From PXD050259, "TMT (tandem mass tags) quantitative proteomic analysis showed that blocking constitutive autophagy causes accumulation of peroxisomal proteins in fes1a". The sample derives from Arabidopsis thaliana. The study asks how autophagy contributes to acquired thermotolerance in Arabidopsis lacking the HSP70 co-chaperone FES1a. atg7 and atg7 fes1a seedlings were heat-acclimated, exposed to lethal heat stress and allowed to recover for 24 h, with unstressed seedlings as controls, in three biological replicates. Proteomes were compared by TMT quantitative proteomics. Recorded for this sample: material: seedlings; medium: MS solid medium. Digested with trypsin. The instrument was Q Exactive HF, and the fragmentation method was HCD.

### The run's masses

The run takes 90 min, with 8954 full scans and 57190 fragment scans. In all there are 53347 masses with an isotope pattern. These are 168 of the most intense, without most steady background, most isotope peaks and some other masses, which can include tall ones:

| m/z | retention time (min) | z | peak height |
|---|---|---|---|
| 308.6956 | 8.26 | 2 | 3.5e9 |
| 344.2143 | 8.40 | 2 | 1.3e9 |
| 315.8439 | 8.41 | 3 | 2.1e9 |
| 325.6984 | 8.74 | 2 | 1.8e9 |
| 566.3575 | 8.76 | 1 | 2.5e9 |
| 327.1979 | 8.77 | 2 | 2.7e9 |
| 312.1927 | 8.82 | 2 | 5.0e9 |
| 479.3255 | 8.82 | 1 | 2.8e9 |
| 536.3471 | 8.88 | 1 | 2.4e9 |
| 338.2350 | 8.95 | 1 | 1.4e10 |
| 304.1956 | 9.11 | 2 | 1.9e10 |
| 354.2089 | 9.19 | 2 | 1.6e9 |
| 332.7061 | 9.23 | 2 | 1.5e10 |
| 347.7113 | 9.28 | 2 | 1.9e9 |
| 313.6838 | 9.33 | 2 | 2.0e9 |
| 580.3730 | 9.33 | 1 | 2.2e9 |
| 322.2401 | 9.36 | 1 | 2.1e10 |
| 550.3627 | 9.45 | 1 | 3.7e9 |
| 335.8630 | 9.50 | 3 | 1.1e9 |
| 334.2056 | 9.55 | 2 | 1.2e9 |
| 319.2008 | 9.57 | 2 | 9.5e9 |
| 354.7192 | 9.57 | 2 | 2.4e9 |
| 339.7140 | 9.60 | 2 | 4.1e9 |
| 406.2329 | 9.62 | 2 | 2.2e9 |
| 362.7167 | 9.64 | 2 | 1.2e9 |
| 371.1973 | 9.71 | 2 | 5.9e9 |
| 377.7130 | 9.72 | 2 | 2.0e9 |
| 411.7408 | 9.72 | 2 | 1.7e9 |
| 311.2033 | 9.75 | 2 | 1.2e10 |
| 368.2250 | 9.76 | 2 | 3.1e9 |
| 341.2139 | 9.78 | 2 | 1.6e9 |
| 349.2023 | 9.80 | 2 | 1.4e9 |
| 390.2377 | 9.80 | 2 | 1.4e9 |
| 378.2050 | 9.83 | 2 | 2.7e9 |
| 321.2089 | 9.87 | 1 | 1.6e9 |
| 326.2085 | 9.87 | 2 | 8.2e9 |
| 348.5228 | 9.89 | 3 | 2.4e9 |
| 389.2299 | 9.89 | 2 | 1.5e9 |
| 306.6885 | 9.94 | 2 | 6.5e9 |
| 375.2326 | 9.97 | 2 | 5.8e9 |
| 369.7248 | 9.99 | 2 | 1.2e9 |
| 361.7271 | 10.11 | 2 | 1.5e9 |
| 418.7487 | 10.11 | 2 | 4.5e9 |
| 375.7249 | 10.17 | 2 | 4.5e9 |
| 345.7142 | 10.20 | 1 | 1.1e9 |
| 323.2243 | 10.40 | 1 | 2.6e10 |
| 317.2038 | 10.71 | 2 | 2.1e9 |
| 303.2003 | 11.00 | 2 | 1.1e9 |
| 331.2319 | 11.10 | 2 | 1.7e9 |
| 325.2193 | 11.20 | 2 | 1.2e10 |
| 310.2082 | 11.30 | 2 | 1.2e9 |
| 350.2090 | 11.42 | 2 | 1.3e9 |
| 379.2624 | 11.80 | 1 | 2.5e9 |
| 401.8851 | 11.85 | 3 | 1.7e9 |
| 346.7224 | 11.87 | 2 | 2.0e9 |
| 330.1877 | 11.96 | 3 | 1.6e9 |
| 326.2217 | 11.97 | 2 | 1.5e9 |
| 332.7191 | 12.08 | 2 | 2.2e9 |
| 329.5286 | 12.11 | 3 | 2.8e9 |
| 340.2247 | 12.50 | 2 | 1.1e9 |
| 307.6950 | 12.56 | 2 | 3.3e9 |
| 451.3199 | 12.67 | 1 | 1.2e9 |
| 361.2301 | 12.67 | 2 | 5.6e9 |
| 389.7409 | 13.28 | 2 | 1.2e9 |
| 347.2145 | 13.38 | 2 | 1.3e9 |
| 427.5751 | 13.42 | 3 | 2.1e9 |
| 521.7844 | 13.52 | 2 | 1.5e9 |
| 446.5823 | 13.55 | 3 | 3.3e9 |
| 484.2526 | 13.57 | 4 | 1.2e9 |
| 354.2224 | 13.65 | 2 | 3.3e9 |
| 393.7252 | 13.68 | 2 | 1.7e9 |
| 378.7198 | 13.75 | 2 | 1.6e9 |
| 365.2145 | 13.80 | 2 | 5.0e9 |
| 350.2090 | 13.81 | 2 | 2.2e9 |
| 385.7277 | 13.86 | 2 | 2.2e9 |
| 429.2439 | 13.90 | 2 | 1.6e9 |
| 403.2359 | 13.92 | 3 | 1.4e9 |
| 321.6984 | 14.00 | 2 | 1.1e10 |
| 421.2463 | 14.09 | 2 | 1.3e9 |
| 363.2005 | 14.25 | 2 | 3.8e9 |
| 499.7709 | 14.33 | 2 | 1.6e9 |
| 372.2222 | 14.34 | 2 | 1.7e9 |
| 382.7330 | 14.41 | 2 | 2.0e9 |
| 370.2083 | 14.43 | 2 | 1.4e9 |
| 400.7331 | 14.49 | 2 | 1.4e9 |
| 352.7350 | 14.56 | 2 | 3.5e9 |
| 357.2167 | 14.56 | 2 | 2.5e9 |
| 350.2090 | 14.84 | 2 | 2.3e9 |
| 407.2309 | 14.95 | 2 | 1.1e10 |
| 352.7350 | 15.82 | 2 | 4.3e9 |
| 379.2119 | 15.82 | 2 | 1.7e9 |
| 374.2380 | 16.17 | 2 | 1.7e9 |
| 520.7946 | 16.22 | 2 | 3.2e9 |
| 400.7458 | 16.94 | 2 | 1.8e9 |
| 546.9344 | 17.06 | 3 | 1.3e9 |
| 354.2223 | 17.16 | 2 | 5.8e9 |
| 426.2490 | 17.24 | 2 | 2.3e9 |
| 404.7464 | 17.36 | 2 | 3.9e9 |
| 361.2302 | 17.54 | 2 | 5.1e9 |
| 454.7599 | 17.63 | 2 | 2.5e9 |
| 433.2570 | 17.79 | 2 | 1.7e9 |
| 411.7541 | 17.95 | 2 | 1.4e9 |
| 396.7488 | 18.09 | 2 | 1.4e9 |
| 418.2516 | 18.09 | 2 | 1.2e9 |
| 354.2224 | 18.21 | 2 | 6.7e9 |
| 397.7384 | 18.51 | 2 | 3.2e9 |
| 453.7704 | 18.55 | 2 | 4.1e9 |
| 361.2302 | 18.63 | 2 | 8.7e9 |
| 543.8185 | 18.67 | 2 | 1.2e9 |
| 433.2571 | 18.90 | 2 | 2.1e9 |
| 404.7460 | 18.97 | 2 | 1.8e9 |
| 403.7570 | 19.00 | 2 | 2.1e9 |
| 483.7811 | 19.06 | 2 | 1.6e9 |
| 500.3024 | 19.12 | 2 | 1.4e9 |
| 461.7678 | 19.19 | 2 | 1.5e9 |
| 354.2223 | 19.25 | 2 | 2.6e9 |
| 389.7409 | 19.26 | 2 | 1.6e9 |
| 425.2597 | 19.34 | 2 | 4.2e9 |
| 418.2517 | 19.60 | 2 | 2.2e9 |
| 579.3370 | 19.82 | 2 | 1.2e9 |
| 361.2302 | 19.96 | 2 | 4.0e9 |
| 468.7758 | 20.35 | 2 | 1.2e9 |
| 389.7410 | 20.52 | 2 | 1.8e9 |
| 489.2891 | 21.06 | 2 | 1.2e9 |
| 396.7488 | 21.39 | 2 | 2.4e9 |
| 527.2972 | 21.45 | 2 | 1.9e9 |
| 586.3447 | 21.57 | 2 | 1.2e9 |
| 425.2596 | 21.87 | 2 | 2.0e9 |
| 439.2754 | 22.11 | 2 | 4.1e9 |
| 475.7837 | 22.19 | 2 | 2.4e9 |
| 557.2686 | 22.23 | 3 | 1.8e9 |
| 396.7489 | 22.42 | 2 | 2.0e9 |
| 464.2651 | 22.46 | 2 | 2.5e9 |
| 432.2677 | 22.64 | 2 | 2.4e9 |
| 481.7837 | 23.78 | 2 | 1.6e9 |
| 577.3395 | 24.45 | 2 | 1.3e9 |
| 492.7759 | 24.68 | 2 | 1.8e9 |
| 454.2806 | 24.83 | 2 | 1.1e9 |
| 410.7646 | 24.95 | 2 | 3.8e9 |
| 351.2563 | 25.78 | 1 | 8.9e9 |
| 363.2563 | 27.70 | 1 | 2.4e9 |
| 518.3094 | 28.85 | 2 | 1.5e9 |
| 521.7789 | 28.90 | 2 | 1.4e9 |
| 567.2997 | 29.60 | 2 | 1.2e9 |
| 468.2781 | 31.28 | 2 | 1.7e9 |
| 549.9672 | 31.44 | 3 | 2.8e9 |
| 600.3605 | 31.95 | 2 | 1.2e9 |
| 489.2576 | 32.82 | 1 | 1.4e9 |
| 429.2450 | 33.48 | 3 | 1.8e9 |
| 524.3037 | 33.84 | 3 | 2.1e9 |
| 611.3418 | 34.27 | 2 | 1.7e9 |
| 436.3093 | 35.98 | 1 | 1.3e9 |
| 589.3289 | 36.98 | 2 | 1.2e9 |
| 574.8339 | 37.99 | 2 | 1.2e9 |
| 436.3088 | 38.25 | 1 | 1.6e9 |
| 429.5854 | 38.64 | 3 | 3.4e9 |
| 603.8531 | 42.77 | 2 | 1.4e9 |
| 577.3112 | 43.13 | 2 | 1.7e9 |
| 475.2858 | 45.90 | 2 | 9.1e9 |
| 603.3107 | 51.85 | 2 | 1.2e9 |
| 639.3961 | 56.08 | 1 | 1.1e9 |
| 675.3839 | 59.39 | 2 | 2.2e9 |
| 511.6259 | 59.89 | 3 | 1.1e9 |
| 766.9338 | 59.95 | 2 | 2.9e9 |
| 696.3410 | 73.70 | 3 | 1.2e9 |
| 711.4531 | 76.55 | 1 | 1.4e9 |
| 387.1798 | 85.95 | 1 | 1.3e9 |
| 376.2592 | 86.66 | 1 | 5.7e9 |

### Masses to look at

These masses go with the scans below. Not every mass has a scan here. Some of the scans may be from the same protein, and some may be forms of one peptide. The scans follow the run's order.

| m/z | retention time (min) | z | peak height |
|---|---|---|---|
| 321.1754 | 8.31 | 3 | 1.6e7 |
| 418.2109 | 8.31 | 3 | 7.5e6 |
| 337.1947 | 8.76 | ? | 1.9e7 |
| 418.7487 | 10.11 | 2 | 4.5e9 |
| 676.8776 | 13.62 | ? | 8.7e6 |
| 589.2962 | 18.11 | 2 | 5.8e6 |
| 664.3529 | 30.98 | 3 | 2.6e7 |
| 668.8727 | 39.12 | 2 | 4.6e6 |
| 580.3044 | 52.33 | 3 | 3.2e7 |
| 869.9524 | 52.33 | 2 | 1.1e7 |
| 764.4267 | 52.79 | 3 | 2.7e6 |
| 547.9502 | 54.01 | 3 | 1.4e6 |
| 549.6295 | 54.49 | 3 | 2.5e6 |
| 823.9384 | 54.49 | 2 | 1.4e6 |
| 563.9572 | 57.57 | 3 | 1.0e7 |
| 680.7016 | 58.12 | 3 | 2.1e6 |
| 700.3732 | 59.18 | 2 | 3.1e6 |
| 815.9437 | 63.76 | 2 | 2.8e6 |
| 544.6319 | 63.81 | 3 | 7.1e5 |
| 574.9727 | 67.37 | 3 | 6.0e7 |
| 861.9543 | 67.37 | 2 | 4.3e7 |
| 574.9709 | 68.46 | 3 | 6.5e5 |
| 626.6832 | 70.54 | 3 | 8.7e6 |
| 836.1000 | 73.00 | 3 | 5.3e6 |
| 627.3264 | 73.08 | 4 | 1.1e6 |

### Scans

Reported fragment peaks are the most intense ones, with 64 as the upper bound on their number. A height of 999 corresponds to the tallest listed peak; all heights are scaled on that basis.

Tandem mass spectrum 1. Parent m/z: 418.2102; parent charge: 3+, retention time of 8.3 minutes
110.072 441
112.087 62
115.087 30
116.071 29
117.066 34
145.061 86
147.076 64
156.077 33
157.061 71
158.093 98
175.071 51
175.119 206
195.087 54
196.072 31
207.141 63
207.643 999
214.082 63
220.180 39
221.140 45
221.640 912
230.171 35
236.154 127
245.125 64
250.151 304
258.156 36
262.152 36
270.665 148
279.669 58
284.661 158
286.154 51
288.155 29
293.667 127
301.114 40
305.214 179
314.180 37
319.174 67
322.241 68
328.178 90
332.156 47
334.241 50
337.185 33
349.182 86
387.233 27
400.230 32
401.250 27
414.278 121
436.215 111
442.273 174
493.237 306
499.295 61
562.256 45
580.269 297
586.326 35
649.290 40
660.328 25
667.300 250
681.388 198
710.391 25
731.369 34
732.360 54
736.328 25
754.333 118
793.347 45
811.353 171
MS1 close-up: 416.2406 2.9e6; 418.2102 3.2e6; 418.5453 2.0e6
Likeliest peptide: (tmtpro)-HGSSSGSSSR
Reliability: 99%
Annotation:
  110.072 immonium H
  112.087 immonium R-NH3
  117.066 GS-CO internal
  145.061 GS internal
  147.076 SS-CO internal
  157.061 SS-H2O internal
  158.093 y1-NH3
  175.071 SS internal
  175.119 y1
  221.640 b1^2+
  245.125 y2-NH3
  250.151 b2^2+
  262.152 y2
  284.661 b3-H2O^2+
  293.667 b3^2+
  305.214 whole tag
  328.178 b4-H2O^2+
  332.156 y3-NH3
  337.185 b4^2+
  349.182 y3
  414.278 a1
  436.215 y4
  442.273 b1
  493.237 y5
  499.295 b2
  562.256 y6-H2O
  580.269 y6
  586.326 b3
  649.290 y7-H2O
  667.300 y7
  736.328 y8-H2O
  754.333 y8
  793.347 y9-H2O
  811.353 y9

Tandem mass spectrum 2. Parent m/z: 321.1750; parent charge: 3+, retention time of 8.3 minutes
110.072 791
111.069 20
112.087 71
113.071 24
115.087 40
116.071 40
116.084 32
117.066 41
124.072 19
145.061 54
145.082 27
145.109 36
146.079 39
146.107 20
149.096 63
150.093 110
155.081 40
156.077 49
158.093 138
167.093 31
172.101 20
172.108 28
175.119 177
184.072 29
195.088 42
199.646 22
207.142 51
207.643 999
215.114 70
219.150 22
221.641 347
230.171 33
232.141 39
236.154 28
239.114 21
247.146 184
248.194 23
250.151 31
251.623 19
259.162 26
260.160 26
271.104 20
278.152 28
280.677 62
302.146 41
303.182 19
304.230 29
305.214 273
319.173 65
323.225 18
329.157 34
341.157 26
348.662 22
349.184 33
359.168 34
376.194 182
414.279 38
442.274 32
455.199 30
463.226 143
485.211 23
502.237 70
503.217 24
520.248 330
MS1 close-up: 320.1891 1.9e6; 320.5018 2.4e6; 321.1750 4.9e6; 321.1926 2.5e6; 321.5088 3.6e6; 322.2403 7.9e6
Likeliest peptide: (tmtpro)-HGSGSGR
Reliability: 99%
Annotation:
  110.072 immonium H
  112.087 immonium R-NH3
  117.066 GS-CO internal
  145.061 GS internal
  155.081 y5^3+
  158.093 y1-NH3
  175.119 y1
  215.114 y2-NH3
  221.641 b1^2+
  232.141 y2
  250.151 b2^2+
  251.623 y6-H2O^2+
  302.146 y3-NH3
  305.214 whole tag
  319.173 y3
  359.168 y4-NH3
  376.194 y4
  414.279 a1
  442.274 b1
  463.226 y5
  502.237 y6-H2O
  503.217 y6-NH3
  520.248 y6

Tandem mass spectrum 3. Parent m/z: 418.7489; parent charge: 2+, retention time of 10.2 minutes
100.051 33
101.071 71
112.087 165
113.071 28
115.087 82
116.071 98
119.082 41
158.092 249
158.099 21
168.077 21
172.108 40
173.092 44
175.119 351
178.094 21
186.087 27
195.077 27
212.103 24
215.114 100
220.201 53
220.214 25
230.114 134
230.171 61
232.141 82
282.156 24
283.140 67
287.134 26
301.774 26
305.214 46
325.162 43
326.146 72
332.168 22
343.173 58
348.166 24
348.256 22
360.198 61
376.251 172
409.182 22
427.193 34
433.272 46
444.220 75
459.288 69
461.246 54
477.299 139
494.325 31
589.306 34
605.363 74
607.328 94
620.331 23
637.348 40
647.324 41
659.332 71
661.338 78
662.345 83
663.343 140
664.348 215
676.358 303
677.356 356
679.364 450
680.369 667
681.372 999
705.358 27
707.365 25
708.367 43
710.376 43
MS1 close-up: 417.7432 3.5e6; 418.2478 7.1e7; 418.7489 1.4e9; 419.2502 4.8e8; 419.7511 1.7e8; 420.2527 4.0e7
Likeliest peptide: no confident match

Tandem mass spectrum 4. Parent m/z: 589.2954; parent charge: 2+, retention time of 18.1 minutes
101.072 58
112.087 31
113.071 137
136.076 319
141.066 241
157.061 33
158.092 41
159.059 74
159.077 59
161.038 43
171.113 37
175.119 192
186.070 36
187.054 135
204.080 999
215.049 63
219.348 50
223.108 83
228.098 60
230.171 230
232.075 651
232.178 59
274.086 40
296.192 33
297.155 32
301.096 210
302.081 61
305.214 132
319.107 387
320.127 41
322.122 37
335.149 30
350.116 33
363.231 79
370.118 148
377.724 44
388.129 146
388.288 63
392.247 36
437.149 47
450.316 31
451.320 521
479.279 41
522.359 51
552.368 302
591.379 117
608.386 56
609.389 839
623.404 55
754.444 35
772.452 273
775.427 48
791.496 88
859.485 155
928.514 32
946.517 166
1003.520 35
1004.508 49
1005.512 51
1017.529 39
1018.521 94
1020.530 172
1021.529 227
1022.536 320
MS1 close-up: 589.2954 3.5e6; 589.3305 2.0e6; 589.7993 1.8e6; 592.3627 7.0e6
Likeliest peptide: C(cam)ASSYGTK(tmtpro)
Reliability: 99%
Annotation:
  136.076 immonium Y
  141.066 AS-H2O internal
  159.077 AS internal
  204.080 a2
  232.075 b2
  301.096 b3-H2O
  305.214 whole tag
  319.107 b3
  377.724 y4-H2O^2+
  388.129 b4-H2O
  451.320 y1
  552.368 y2
  591.379 y3-H2O
  609.389 y3
  754.444 y4-H2O
  772.452 y4
  859.485 y5
  928.514 y6-H2O
  946.517 y6

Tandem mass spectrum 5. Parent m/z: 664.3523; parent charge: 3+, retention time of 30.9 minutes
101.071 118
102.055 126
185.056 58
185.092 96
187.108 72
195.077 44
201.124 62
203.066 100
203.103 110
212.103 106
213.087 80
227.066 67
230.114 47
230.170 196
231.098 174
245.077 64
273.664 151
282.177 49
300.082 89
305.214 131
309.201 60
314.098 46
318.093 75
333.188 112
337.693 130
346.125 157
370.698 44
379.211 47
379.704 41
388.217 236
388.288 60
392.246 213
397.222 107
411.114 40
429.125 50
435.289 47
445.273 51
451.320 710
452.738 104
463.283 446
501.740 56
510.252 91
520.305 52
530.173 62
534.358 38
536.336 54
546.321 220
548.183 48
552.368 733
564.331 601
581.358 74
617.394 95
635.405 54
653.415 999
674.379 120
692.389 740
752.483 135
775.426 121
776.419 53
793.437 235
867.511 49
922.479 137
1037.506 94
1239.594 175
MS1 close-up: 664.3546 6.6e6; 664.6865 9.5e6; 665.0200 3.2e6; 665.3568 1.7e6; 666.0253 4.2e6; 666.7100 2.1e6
Likeliest peptide: (tmtpro)-SATQTEDSDVTTK(tmtpro)
Reliability: 99%
Annotation:
  101.071 immonium Q
  102.055 immonium E
  185.056 DS-H2O internal
  185.092 TT-H2O internal
  201.124 VT internal
  203.066 DS internal
  203.103 TT internal
  212.103 TQ-H2O internal
  213.087 TE-H2O internal
  227.066 ED-H2O internal
  230.114 TQ internal
  231.098 TE internal
  245.077 ED internal
  300.082 DSD-H2O internal
  305.214 whole tag
  318.093 DSD internal
  346.125 TED internal
  392.246 b1
  435.289 a2
  445.273 b2-H2O
  451.320 y1
  463.283 b2
  534.358 y2-H2O
  536.336 a3
  546.321 b3-H2O
  552.368 y2
  564.331 b3
  635.405 y3-H2O
  653.415 y3
  674.379 b4-H2O
  692.389 b4
  752.483 y4
  775.426 b5-H2O
  793.437 b5
  867.511 y5
  922.479 b6
  1037.506 b7

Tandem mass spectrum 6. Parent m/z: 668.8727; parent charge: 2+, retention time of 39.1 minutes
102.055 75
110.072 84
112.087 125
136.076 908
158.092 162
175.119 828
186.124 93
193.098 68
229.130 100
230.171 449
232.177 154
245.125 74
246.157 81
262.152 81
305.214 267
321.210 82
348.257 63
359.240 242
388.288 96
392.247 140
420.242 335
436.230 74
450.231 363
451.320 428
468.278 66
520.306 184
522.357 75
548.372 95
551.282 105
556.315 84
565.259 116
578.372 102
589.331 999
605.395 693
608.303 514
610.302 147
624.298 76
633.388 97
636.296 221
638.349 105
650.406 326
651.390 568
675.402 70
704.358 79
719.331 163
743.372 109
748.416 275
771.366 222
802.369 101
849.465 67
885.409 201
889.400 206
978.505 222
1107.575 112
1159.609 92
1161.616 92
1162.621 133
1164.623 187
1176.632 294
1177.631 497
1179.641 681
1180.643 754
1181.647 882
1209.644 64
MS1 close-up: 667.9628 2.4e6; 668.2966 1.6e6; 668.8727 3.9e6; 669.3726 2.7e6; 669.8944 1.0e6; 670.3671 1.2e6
Likeliest peptide: (tmtpro)-SQIDTEIAR
Reliability: 99%
Annotation:
  102.055 immonium E
  112.087 immonium R-NH3
  158.092 y1-NH3
  175.119 y1
  229.130 y2-NH3
  246.157 y2
  305.214 whole tag
  359.240 y3
  392.247 b1
  520.306 b2
  589.331 y5
  605.395 a3
  633.388 b3
  704.358 y6
  748.416 b4
  849.465 b5
  978.505 b6
  1162.621 b8
Further peaks fit a co-eluting peptide: (tmtpro)-DMGYNVSM(ox)M(ox)ADSTSR [z=3] - y2 262.152, y4 450.231, b2 551.282, y5 565.259, b3 608.303, y6 636.296, b4 771.366, b5 885.409

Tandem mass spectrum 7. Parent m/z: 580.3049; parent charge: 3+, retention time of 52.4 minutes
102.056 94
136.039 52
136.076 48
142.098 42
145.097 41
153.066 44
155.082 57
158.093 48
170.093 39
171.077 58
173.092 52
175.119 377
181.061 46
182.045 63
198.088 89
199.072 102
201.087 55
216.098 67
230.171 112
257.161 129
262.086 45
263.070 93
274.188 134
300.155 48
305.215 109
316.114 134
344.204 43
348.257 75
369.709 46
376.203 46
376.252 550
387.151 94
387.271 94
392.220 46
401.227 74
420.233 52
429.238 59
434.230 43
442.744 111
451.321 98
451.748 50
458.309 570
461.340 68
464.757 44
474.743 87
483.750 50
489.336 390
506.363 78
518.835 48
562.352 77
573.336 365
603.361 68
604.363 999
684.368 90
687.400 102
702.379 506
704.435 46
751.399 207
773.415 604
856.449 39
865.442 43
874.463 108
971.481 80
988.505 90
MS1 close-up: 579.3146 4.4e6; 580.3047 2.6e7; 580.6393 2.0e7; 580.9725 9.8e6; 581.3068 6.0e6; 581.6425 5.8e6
Likeliest peptide: (tmtpro)-ALDM(ox)NTAEDAIVR
Reliability: 99%
Annotation:
  102.056 immonium E
  145.097 TA-CO internal
  155.082 TA-H2O internal
  158.093 y1-NH3
  173.092 TA internal
  175.119 y1
  198.088 NT-H2O internal
  201.087 AE internal
  216.098 NT internal
  257.161 y2-NH3
  262.086 M(ox)N internal
  263.070 DM(ox) internal
  274.188 y2
  300.155 DAI internal
  305.215 whole tag
  316.114 AED internal
  348.257 a1
  376.252 b1
  387.151 AEDA internal
  387.271 y3
  458.309 y4
  461.340 a2
  489.336 b2
  573.336 y5
  604.363 b3
  684.368 y6-H2O
  687.400 b4-CH4SO
  702.379 y6
  751.399 b4
  773.415 y7
  856.449 y8-H2O
  865.442 b5
  874.463 y8
  971.481 y9-NH3
  988.505 y9

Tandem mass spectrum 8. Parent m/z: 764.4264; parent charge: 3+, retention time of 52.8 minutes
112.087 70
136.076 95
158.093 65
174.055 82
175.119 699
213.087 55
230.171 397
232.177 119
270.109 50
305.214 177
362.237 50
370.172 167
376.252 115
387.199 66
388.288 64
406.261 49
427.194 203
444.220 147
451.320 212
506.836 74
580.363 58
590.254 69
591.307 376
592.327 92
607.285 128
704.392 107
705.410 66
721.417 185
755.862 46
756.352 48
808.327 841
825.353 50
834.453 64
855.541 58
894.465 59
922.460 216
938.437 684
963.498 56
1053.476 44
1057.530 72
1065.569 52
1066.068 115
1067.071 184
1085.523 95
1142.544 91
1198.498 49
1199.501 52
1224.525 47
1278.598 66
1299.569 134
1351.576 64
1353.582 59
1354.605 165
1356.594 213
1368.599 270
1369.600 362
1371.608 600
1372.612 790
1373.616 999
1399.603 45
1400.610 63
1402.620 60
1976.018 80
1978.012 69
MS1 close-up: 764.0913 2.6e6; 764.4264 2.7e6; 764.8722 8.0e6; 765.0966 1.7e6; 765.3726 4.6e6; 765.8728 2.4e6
Likeliest peptide: (tmtpro)-ASELEEEADK(tmtpro)EK(tmtpro) isolated at M+1
Reliability: 90%
Annotation:
  305.214 whole tag
  376.252 b1
  451.320 y1
  506.836 y3^2+
  580.363 y2
  592.327 b3
  705.410 b4
  834.453 b5
  963.498 b6
  1278.598 b9

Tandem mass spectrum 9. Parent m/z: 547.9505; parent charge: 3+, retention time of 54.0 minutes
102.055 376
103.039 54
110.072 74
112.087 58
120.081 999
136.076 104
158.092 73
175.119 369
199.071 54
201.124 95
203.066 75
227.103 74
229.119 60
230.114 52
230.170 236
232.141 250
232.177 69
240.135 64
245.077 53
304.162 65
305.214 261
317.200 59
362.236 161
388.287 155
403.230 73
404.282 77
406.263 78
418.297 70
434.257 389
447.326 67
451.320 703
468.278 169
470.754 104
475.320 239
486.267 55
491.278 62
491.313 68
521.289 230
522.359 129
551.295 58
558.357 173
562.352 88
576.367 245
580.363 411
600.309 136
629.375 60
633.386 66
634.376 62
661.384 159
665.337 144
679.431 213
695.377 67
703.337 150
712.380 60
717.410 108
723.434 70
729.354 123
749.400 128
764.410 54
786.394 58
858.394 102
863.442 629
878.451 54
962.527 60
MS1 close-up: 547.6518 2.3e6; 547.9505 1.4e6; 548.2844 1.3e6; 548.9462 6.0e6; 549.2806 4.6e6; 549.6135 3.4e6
Likeliest peptide: (tmtpro)-TDIDEVNFQTR
Reliability: 99%
Annotation:
  102.055 immonium E
  112.087 immonium R-NH3
  120.081 immonium F
  158.092 y1-NH3
  175.119 y1
  305.214 whole tag
  406.263 b1
  521.289 b2
  551.295 y4
  634.376 b3
  665.337 y5
  749.400 b4
  764.410 y6
  878.451 b5

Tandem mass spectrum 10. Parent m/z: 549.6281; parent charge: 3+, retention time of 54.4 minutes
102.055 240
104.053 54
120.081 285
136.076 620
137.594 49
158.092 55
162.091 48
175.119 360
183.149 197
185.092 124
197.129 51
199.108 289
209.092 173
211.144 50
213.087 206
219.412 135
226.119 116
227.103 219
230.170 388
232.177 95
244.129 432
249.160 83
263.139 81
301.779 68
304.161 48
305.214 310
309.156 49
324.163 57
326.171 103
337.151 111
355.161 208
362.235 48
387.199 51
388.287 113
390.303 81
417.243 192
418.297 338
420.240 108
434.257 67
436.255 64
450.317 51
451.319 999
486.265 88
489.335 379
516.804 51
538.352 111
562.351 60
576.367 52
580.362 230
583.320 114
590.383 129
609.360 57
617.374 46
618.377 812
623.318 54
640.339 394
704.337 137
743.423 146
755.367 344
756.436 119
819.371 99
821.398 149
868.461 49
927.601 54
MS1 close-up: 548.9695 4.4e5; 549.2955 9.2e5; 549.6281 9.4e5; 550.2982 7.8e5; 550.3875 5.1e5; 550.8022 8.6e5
Likeliest peptide: (tmtpro)-IAEPLDGPVM(ox)ER
Reliability: 99%
Annotation:
  102.055 immonium E
  104.053 immonium M
  158.092 y1-NH3
  175.119 y1
  304.161 y2
  305.214 whole tag
  324.163 y5^2+
  326.171 PLD internal
  387.199 y3-CH4SO
  390.303 a1
  418.297 b1
  486.265 y4-CH4SO
  489.335 b2
  583.320 y5-CH4SO
  590.383 a3
  618.377 b3
  640.339 y6-CH4SO
  704.337 y6
  755.367 y7-CH4SO
  819.371 y7

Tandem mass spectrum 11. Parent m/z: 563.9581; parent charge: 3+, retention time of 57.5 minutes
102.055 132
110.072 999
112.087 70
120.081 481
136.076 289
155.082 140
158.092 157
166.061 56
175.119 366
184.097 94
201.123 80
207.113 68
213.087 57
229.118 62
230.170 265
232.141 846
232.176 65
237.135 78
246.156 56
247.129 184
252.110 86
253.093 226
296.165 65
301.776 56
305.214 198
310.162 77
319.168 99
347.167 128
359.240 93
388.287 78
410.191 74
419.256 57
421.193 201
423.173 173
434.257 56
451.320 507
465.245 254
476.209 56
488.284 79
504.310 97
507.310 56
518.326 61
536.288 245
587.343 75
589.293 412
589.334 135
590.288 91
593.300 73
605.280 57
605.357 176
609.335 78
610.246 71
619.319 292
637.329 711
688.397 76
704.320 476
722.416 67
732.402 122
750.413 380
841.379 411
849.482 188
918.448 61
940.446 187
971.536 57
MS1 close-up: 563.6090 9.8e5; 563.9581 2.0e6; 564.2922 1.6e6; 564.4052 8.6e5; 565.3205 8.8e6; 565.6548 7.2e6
Likeliest peptide: (tmtpro)-C(cam)ATIVHDLEDGR
Reliability: 99%
Annotation:
  102.055 immonium E
  110.072 immonium H
  112.087 immonium R-NH3
  158.092 y1-NH3
  175.119 y1
  201.123 DL-CO internal
  229.118 DL internal
  232.141 y2
  237.135 VH internal
  253.093 HD internal
  305.214 whole tag
  347.167 y3
  421.193 y7^2+
  465.245 b1
  476.209 y4
  589.293 y5
  609.335 a3
  619.319 b3-H2O
  637.329 b3
  704.320 y6
  722.416 a4
  732.402 b4-H2O
  750.413 b4
  841.379 y7
  849.482 b5
  940.446 y8

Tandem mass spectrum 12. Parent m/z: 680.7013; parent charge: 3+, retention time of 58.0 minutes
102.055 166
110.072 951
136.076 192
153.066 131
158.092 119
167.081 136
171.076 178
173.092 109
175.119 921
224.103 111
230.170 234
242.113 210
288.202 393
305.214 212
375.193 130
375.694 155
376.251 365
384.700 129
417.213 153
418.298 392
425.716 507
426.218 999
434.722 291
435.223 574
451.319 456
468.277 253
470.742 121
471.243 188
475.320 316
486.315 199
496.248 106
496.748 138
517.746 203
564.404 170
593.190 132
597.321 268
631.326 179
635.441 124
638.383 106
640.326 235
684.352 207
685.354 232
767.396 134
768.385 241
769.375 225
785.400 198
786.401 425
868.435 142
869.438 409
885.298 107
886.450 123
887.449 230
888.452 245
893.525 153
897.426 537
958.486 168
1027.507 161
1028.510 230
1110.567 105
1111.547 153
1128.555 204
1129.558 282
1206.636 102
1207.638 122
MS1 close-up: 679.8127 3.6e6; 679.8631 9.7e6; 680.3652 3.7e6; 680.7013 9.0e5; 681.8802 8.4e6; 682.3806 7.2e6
Likeliest peptide: (tmtpro)-YGDEQHLEEALK(tmtpro)
Reliability: 99%
Annotation:
  102.055 immonium E
  110.072 immonium H
  136.076 immonium Y
  305.214 whole tag
  451.319 y1
  468.277 b1
  517.746 b6^2+
  564.404 y2
  635.441 y3
  640.326 b3
  769.375 b4
  869.438 a5
  893.525 y5
  897.426 b5
  1129.558 b7-H2O

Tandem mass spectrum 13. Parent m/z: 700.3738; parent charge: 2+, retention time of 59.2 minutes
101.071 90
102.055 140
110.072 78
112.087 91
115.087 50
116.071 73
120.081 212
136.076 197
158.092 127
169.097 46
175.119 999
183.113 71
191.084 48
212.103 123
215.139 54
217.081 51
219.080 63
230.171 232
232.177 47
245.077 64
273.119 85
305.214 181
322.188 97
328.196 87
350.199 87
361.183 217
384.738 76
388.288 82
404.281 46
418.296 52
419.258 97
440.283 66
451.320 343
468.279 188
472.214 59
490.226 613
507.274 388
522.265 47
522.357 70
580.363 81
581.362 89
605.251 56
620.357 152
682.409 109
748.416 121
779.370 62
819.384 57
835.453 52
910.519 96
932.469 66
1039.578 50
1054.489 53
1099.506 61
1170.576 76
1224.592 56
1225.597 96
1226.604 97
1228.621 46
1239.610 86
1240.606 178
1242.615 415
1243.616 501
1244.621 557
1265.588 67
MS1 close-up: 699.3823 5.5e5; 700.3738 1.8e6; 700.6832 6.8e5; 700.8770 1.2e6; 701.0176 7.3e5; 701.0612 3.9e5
Likeliest peptide: (tmtpro)-YLTLDEADR
Reliability: 99%
Annotation:
  102.055 immonium E
  112.087 immonium R-NH3
  136.076 immonium Y
  158.092 y1-NH3
  175.119 y1
  273.119 y2-NH3
  305.214 whole tag
  361.183 y3
  440.283 a1
  468.279 b1
  472.214 y4-H2O
  490.226 y4
  581.362 b2
  605.251 y5
  682.409 b3
  819.384 y7
  910.519 b5
  932.469 y8

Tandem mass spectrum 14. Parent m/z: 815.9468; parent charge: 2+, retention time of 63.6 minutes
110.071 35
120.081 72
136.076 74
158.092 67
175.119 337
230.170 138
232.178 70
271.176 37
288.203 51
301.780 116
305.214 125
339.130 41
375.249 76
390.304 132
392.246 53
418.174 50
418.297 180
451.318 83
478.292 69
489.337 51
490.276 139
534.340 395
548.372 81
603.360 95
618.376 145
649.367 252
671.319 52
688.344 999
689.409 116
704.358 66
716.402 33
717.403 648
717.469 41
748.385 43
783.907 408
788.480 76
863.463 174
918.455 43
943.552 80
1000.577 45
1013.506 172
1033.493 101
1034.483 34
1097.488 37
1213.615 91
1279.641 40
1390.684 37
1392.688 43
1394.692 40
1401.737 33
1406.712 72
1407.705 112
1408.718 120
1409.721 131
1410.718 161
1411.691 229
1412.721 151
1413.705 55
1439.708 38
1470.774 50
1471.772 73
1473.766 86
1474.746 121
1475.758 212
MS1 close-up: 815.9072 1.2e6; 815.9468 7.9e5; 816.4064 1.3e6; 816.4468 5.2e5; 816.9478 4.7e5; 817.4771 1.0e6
Relative to scan 10, this peptide measures about 15.98 Da lighter. Shared peaks include that scan's b1, b2, b3 and y1. Moved by the same mass: that scan's y6 to 688.344.
Likeliest peptide: (tmtpro)-IAEPLDGPVMER
Reliability: 98%
Annotation:
  158.092 y1-NH3
  175.119 y1
  305.214 whole tag
  390.304 a1
  418.174 y3-NH3
  418.297 b1
  489.337 b2
  618.376 b3
  671.319 y6-NH3
  688.344 y6
  943.552 b6
  1000.577 b7
  1013.506 y9

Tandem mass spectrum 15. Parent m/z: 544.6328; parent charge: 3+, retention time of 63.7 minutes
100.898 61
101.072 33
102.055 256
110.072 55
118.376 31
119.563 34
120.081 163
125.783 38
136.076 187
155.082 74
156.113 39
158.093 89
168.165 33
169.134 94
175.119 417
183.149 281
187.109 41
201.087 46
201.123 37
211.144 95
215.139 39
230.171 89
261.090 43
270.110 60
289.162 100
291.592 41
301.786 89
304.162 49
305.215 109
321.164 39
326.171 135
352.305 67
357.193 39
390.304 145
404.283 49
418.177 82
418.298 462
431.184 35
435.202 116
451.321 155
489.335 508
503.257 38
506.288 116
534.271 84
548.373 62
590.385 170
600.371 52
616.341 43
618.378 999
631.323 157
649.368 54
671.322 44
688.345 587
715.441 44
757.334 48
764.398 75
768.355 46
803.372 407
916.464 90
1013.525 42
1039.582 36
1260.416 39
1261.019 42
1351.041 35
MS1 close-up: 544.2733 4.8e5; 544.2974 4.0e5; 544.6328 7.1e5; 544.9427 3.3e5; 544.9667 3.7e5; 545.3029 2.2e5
Likeliest peptide: (tmtpro)-IAEPLDGPVMER isolated at M+1
Reliability: 99%
Annotation:
  102.055 immonium E
  155.082 GP internal
  158.093 y1-NH3
  175.119 y1
  183.149 PL-CO internal
  201.087 AE internal
  211.144 PL internal
  261.090 ME internal
  270.110 DGP internal
  304.162 y2
  305.215 whole tag
  326.171 PLD internal
  390.304 a1
  418.177 y3-NH3
  418.298 b1
  435.202 y3
  489.335 b2
  534.271 y4
  590.385 a3
  600.371 b3-H2O
  618.378 b3
  631.323 y5
  671.322 y6-NH3
  688.345 y6
  803.372 y7
  916.464 y8

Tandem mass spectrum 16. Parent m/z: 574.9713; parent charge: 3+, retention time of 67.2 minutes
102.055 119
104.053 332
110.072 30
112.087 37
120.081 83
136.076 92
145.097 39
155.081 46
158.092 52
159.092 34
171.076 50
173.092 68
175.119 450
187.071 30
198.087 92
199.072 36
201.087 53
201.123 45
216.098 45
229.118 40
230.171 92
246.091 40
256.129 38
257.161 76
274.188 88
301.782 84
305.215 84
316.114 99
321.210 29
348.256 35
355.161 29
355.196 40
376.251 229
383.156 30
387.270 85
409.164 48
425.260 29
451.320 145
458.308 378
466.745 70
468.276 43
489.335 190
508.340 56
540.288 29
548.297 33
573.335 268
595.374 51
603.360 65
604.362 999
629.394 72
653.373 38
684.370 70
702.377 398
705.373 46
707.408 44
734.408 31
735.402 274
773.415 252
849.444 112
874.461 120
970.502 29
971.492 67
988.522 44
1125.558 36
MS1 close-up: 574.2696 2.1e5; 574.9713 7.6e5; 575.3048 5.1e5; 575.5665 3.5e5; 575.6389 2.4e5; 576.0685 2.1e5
Against scan 7, this peptide measures about 16.00 Da lighter. The peaks in common include that scan's y1, y2, y3, y4, y5, y6, y7 and y8. Moved by the same mass: that scan's b4 to 735.402, b5 to 849.444.
Likeliest peptide: (tmtpro)-ALDMNTAEDAIVR
Reliability: 99%
Annotation:
  102.055 immonium E
  104.053 immonium M
  112.087 immonium R-NH3
  145.097 TA-CO internal
  155.081 TA-H2O internal
  158.092 y1-NH3
  173.092 TA internal
  175.119 y1
  187.071 DA internal
  198.087 NT-H2O internal
  201.087 AE internal
  201.123 LD-CO internal
  216.098 NT internal
  229.118 LD internal
  246.091 MN internal
  257.161 y2-NH3
  274.188 y2
  305.215 whole tag
  316.114 AED internal
  348.256 a1
  376.251 b1
  387.270 y3
  458.308 y4
  489.335 b2
  573.335 y5
  604.362 b3
  684.370 y6-H2O
  702.377 y6
  707.408 a4
  735.402 b4
  773.415 y7
  849.444 b5
  874.461 y8
  970.502 y9-H2O

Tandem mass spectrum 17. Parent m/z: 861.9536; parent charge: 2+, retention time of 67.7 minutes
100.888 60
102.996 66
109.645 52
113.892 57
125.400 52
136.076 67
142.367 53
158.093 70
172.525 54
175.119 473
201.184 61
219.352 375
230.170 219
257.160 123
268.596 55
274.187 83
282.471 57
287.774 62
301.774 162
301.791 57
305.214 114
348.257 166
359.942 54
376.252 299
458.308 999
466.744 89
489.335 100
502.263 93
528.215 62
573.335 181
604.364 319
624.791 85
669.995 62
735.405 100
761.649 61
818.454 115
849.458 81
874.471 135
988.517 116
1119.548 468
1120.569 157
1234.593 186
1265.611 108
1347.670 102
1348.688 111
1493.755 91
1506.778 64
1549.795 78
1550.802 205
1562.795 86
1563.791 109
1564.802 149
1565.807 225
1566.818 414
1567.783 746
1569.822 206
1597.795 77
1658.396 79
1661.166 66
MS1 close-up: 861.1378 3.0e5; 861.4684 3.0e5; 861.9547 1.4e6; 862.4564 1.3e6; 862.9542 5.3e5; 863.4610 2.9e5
Same neutral mass as scan 16, in a different charge state. Shared peaks include scan 16's b3, b4, b5, y1, y2, y4, y5 and y8.
Likeliest peptide: (tmtpro)-ALDMNTAEDAIVR
Reliability: 99%
Annotation:
  158.093 y1-NH3
  175.119 y1
  257.160 y2-NH3
  274.187 y2
  305.214 whole tag
  348.257 a1
  376.252 b1
  458.308 y4
  489.335 b2
  573.335 y5
  604.364 b3
  735.405 b4
  849.458 b5
  874.471 y8
  988.517 y9
  1119.548 y10
  1234.593 y11
  1265.611 b9
  1347.670 y12

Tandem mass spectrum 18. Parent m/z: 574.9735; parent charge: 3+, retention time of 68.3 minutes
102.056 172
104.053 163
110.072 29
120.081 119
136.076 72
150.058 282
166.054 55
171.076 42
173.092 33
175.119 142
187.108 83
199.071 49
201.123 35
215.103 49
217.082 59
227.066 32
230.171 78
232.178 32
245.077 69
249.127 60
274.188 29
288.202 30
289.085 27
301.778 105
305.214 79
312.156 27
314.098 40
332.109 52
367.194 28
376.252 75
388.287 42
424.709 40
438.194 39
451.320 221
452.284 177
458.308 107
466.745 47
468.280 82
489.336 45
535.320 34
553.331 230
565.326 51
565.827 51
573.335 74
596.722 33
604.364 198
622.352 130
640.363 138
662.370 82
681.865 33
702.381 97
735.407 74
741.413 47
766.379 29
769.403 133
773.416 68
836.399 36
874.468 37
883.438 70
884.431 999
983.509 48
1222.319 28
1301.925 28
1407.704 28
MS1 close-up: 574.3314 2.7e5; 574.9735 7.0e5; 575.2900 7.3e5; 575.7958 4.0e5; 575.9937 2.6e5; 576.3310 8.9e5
Same neutral mass as scan 17, at another charge. The peaks in common include scan 17's b2, b3, b4, y1, y2, y4, y5 and y8.
Likeliest peptide: (tmtpro)-ALDMNTAEDAIVR
Reliability: 99%
Annotation:
  102.056 immonium E
  104.053 immonium M
  175.119 y1
  274.188 y2
  305.214 whole tag
  376.252 b1
  458.308 y4
  489.336 b2
  573.335 y5
  604.364 b3
  702.381 y6
  735.407 b4
  773.416 y7
  874.468 y8

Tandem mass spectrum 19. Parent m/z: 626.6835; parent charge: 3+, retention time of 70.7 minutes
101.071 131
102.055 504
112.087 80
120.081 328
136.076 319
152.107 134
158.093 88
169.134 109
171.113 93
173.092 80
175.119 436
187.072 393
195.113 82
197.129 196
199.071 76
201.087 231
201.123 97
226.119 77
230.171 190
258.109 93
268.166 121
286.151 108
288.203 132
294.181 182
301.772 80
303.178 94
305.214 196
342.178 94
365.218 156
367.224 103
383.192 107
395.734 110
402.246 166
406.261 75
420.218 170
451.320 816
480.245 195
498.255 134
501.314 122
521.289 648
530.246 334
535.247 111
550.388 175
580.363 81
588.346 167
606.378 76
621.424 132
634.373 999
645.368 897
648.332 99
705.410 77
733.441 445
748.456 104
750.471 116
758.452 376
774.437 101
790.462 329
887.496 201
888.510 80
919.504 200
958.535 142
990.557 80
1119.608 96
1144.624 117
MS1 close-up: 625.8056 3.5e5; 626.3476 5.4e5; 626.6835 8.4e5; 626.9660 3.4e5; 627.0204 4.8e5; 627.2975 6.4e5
Likeliest peptide: (tmtpro)-TDLVGEAELGSVVQR isolated at M+1
Reliability: 99%
Annotation:
  101.071 immonium Q
  102.055 immonium E
  112.087 immonium R-NH3
  158.093 y1-NH3
  171.113 LG internal
  173.092 EA-CO internal
  175.119 y1
  187.072 GE internal
  201.087 EA internal
  258.109 GEA internal
  286.151 y2-NH3
  303.178 y2
  305.214 whole tag
  402.246 y3
  406.261 b1
  501.314 y4
  521.289 b2
  588.346 y5
  606.378 a3
  634.373 b3
  645.368 y6
  733.441 b4
  758.452 y7
  790.462 b5
  887.496 y8
  919.504 b6
  958.535 y9

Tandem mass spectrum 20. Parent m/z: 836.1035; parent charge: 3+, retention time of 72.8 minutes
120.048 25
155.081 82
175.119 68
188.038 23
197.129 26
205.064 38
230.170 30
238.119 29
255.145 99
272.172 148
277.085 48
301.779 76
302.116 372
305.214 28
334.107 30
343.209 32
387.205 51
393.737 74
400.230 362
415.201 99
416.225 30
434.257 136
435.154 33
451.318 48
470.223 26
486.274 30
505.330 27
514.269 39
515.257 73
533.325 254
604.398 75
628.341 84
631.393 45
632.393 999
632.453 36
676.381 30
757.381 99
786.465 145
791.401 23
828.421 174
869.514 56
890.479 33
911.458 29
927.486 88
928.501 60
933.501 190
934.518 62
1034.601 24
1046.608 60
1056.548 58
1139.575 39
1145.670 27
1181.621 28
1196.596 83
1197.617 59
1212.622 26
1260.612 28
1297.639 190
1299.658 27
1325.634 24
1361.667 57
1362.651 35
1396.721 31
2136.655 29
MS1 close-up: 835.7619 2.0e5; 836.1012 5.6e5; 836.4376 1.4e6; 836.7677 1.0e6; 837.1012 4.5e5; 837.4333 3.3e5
Likeliest peptide: (tmtpro)-EVVPGM(ox)IVTGM(ox)EVAEIDGAPR
Reliability: 99%
Annotation:
  155.081 PG internal
  175.119 y1
  197.129 VP internal
  205.064 GM(ox) internal
  255.145 y2-NH3
  272.172 y2
  277.085 M(ox)E internal
  302.116 PGM(ox) internal
  305.214 whole tag
  334.107 GM(ox)E internal
  343.209 y3
  400.230 y4
  415.201 PGM(ox)I internal
  434.257 b1
  435.154 TGM(ox)E internal
  505.330 a2
  514.269 PGM(ox)IV internal
  515.257 y5
  533.325 b2
  604.398 a3
  628.341 y6
  632.393 b3
  757.381 y7
  786.465 b5
  828.421 y8
  927.486 y9
  933.501 b6
  1139.575 y11-CH4SO
  1196.596 y12-CH4SO
  1297.639 y13-CH4SO

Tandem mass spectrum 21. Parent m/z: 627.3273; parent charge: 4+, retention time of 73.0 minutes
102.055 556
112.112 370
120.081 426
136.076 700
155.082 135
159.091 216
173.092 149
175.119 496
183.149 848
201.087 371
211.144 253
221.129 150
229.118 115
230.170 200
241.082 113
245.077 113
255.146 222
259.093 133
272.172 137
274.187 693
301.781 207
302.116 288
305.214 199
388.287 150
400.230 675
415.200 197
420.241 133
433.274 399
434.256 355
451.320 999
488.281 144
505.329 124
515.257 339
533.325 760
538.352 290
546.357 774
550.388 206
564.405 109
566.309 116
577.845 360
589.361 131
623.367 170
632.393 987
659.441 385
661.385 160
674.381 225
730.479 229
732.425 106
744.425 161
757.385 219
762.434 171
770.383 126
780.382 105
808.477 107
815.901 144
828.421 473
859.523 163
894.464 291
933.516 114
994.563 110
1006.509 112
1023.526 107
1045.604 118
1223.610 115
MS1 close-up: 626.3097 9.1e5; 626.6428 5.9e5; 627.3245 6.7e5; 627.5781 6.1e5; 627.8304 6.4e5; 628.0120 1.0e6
The same neutral mass as scan 20, in a different charge state and at about the same time. Recurring here: scan 20's b2, b3, y1, y2, y4, y5, y7 and y8.
Likeliest peptide: (tmtpro)-EVVPGM(ox)IVTGM(ox)EVAEIDGAPR
Reliability: 98%
Annotation:
  102.055 immonium E
  175.119 y1
  255.146 y2-NH3
  272.172 y2
  302.116 PGM(ox) internal
  305.214 whole tag
  400.230 y4
  415.200 PGM(ox)I internal
  434.256 b1
  505.329 a2
  515.257 y5
  533.325 b2
  632.393 b3
  757.385 y7
  828.421 y8
Further peaks fit a co-eluting peptide: (tmtpro)-QLIAEEGYSVVDVR [z=3] - y2 274.187, y4 488.281, b2 546.357, b3 659.441, y6 674.381, b4 730.479, b5 859.523, y8 894.464

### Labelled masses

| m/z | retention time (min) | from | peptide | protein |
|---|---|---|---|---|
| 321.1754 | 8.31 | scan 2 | (tmtpro)-HGSGSGR | HRNR of Homo sapiens, a contaminant |
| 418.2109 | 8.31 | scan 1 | (tmtpro)-HGSSSGSSSR | HRNR of Homo sapiens, a contaminant |
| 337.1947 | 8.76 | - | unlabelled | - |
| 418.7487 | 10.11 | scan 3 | unlabelled | - |
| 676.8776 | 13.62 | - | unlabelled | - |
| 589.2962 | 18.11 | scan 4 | C(cam)ASSYGTK(tmtpro) | DJ1F |
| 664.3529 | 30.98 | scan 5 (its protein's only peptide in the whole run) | (tmtpro)-SATQTEDSDVTTK(tmtpro) | CobW C-terminal domain-containing protein (A0A654ESB2) (rests on one peptide) |
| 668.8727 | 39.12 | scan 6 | (tmtpro)-SQIDTEIAR | TRB1 |
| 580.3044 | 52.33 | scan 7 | (tmtpro)-ALDM(ox)NTAEDAIVR | THI1 |
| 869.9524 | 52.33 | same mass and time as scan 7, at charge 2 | (tmtpro)-ALDM(ox)NTAEDAIVR | THI1 |
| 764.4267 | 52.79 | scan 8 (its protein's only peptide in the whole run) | (tmtpro)-ASELEEEADK(tmtpro)EK(tmtpro) isolated at M+1 | RH35 (rests on one peptide) |
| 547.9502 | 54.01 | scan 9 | (tmtpro)-TDIDEVNFQTR | TRB1 |
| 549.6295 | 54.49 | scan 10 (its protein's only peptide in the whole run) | (tmtpro)-IAEPLDGPVM(ox)ER | NLP2 (rests on one peptide) |
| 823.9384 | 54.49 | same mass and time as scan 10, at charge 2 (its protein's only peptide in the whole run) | (tmtpro)-IAEPLDGPVM(ox)ER | NLP2 (rests on one peptide) |
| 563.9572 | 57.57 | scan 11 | (tmtpro)-C(cam)ATIVHDLEDGR | DJ1F |
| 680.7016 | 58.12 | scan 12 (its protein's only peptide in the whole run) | (tmtpro)-YGDEQHLEEALK(tmtpro) | APE1 (rests on one peptide) |
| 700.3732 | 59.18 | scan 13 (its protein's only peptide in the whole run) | (tmtpro)-YLTLDEADR | RH35 (rests on one peptide) |
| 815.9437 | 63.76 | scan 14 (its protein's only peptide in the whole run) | (tmtpro)-IAEPLDGPVMER | NLP2 (rests on one peptide) |
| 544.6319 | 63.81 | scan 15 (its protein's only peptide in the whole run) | (tmtpro)-IAEPLDGPVMER isolated at M+1 | NLP2 (rests on one peptide) |
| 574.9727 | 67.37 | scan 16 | (tmtpro)-ALDMNTAEDAIVR | THI1 |
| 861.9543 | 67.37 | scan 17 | (tmtpro)-ALDMNTAEDAIVR | THI1 |
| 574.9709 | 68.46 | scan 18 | (tmtpro)-ALDMNTAEDAIVR | THI1 |
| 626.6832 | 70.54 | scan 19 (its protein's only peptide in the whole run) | (tmtpro)-TDLVGEAELGSVVQR isolated at M+1 | CobW C-terminal domain-containing protein (A0A654ESB2) (rests on one peptide) |
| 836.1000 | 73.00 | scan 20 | (tmtpro)-EVVPGM(ox)IVTGM(ox)EVAEIDGAPR | THI1 |
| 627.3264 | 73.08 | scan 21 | (tmtpro)-EVVPGM(ox)IVTGM(ox)EVAEIDGAPR | THI1 |

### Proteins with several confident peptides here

- Scans 1 and 2: 2 peptides of Hornerin (HRNR, Q86YZ3, Homo sapiens), a common contaminant. These scans cover residues 909-915 and 2149-2158 of its 2850 residues.
- Scans 4 and 11: 2 peptides of DJ-1 protein homolog F (DJ1F, Q9M1G8). These scans cover residues 253-264 and 344-351 of its 399 residues.
- Scans 5 and 19: 2 peptides of CobW C-terminal domain-containing protein (At1g80480, A0A654ESB2). These scans cover residues 70-82 and 251-265 of its 444 residues.
- Scans 6 and 9: 2 peptides of Telomere repeat-binding factor 1 (TRB1, Q8VWK4). These scans cover residues 214-233 of its 300 residues.
- Scans 7, 16, 17, 18, 20 and 21: 2 peptides of Thiamine thiazole synthase, chloroplastic (THI1, Q38814). These scans cover residues 259-271 and 275-295 of its 349 residues.
- Scans 8 and 13: 2 peptides of DEAD-box ATP-dependent RNA helicase 35 (RH35, Q9LU46). These scans cover residues 35-46 and 305-313 of its 591 residues.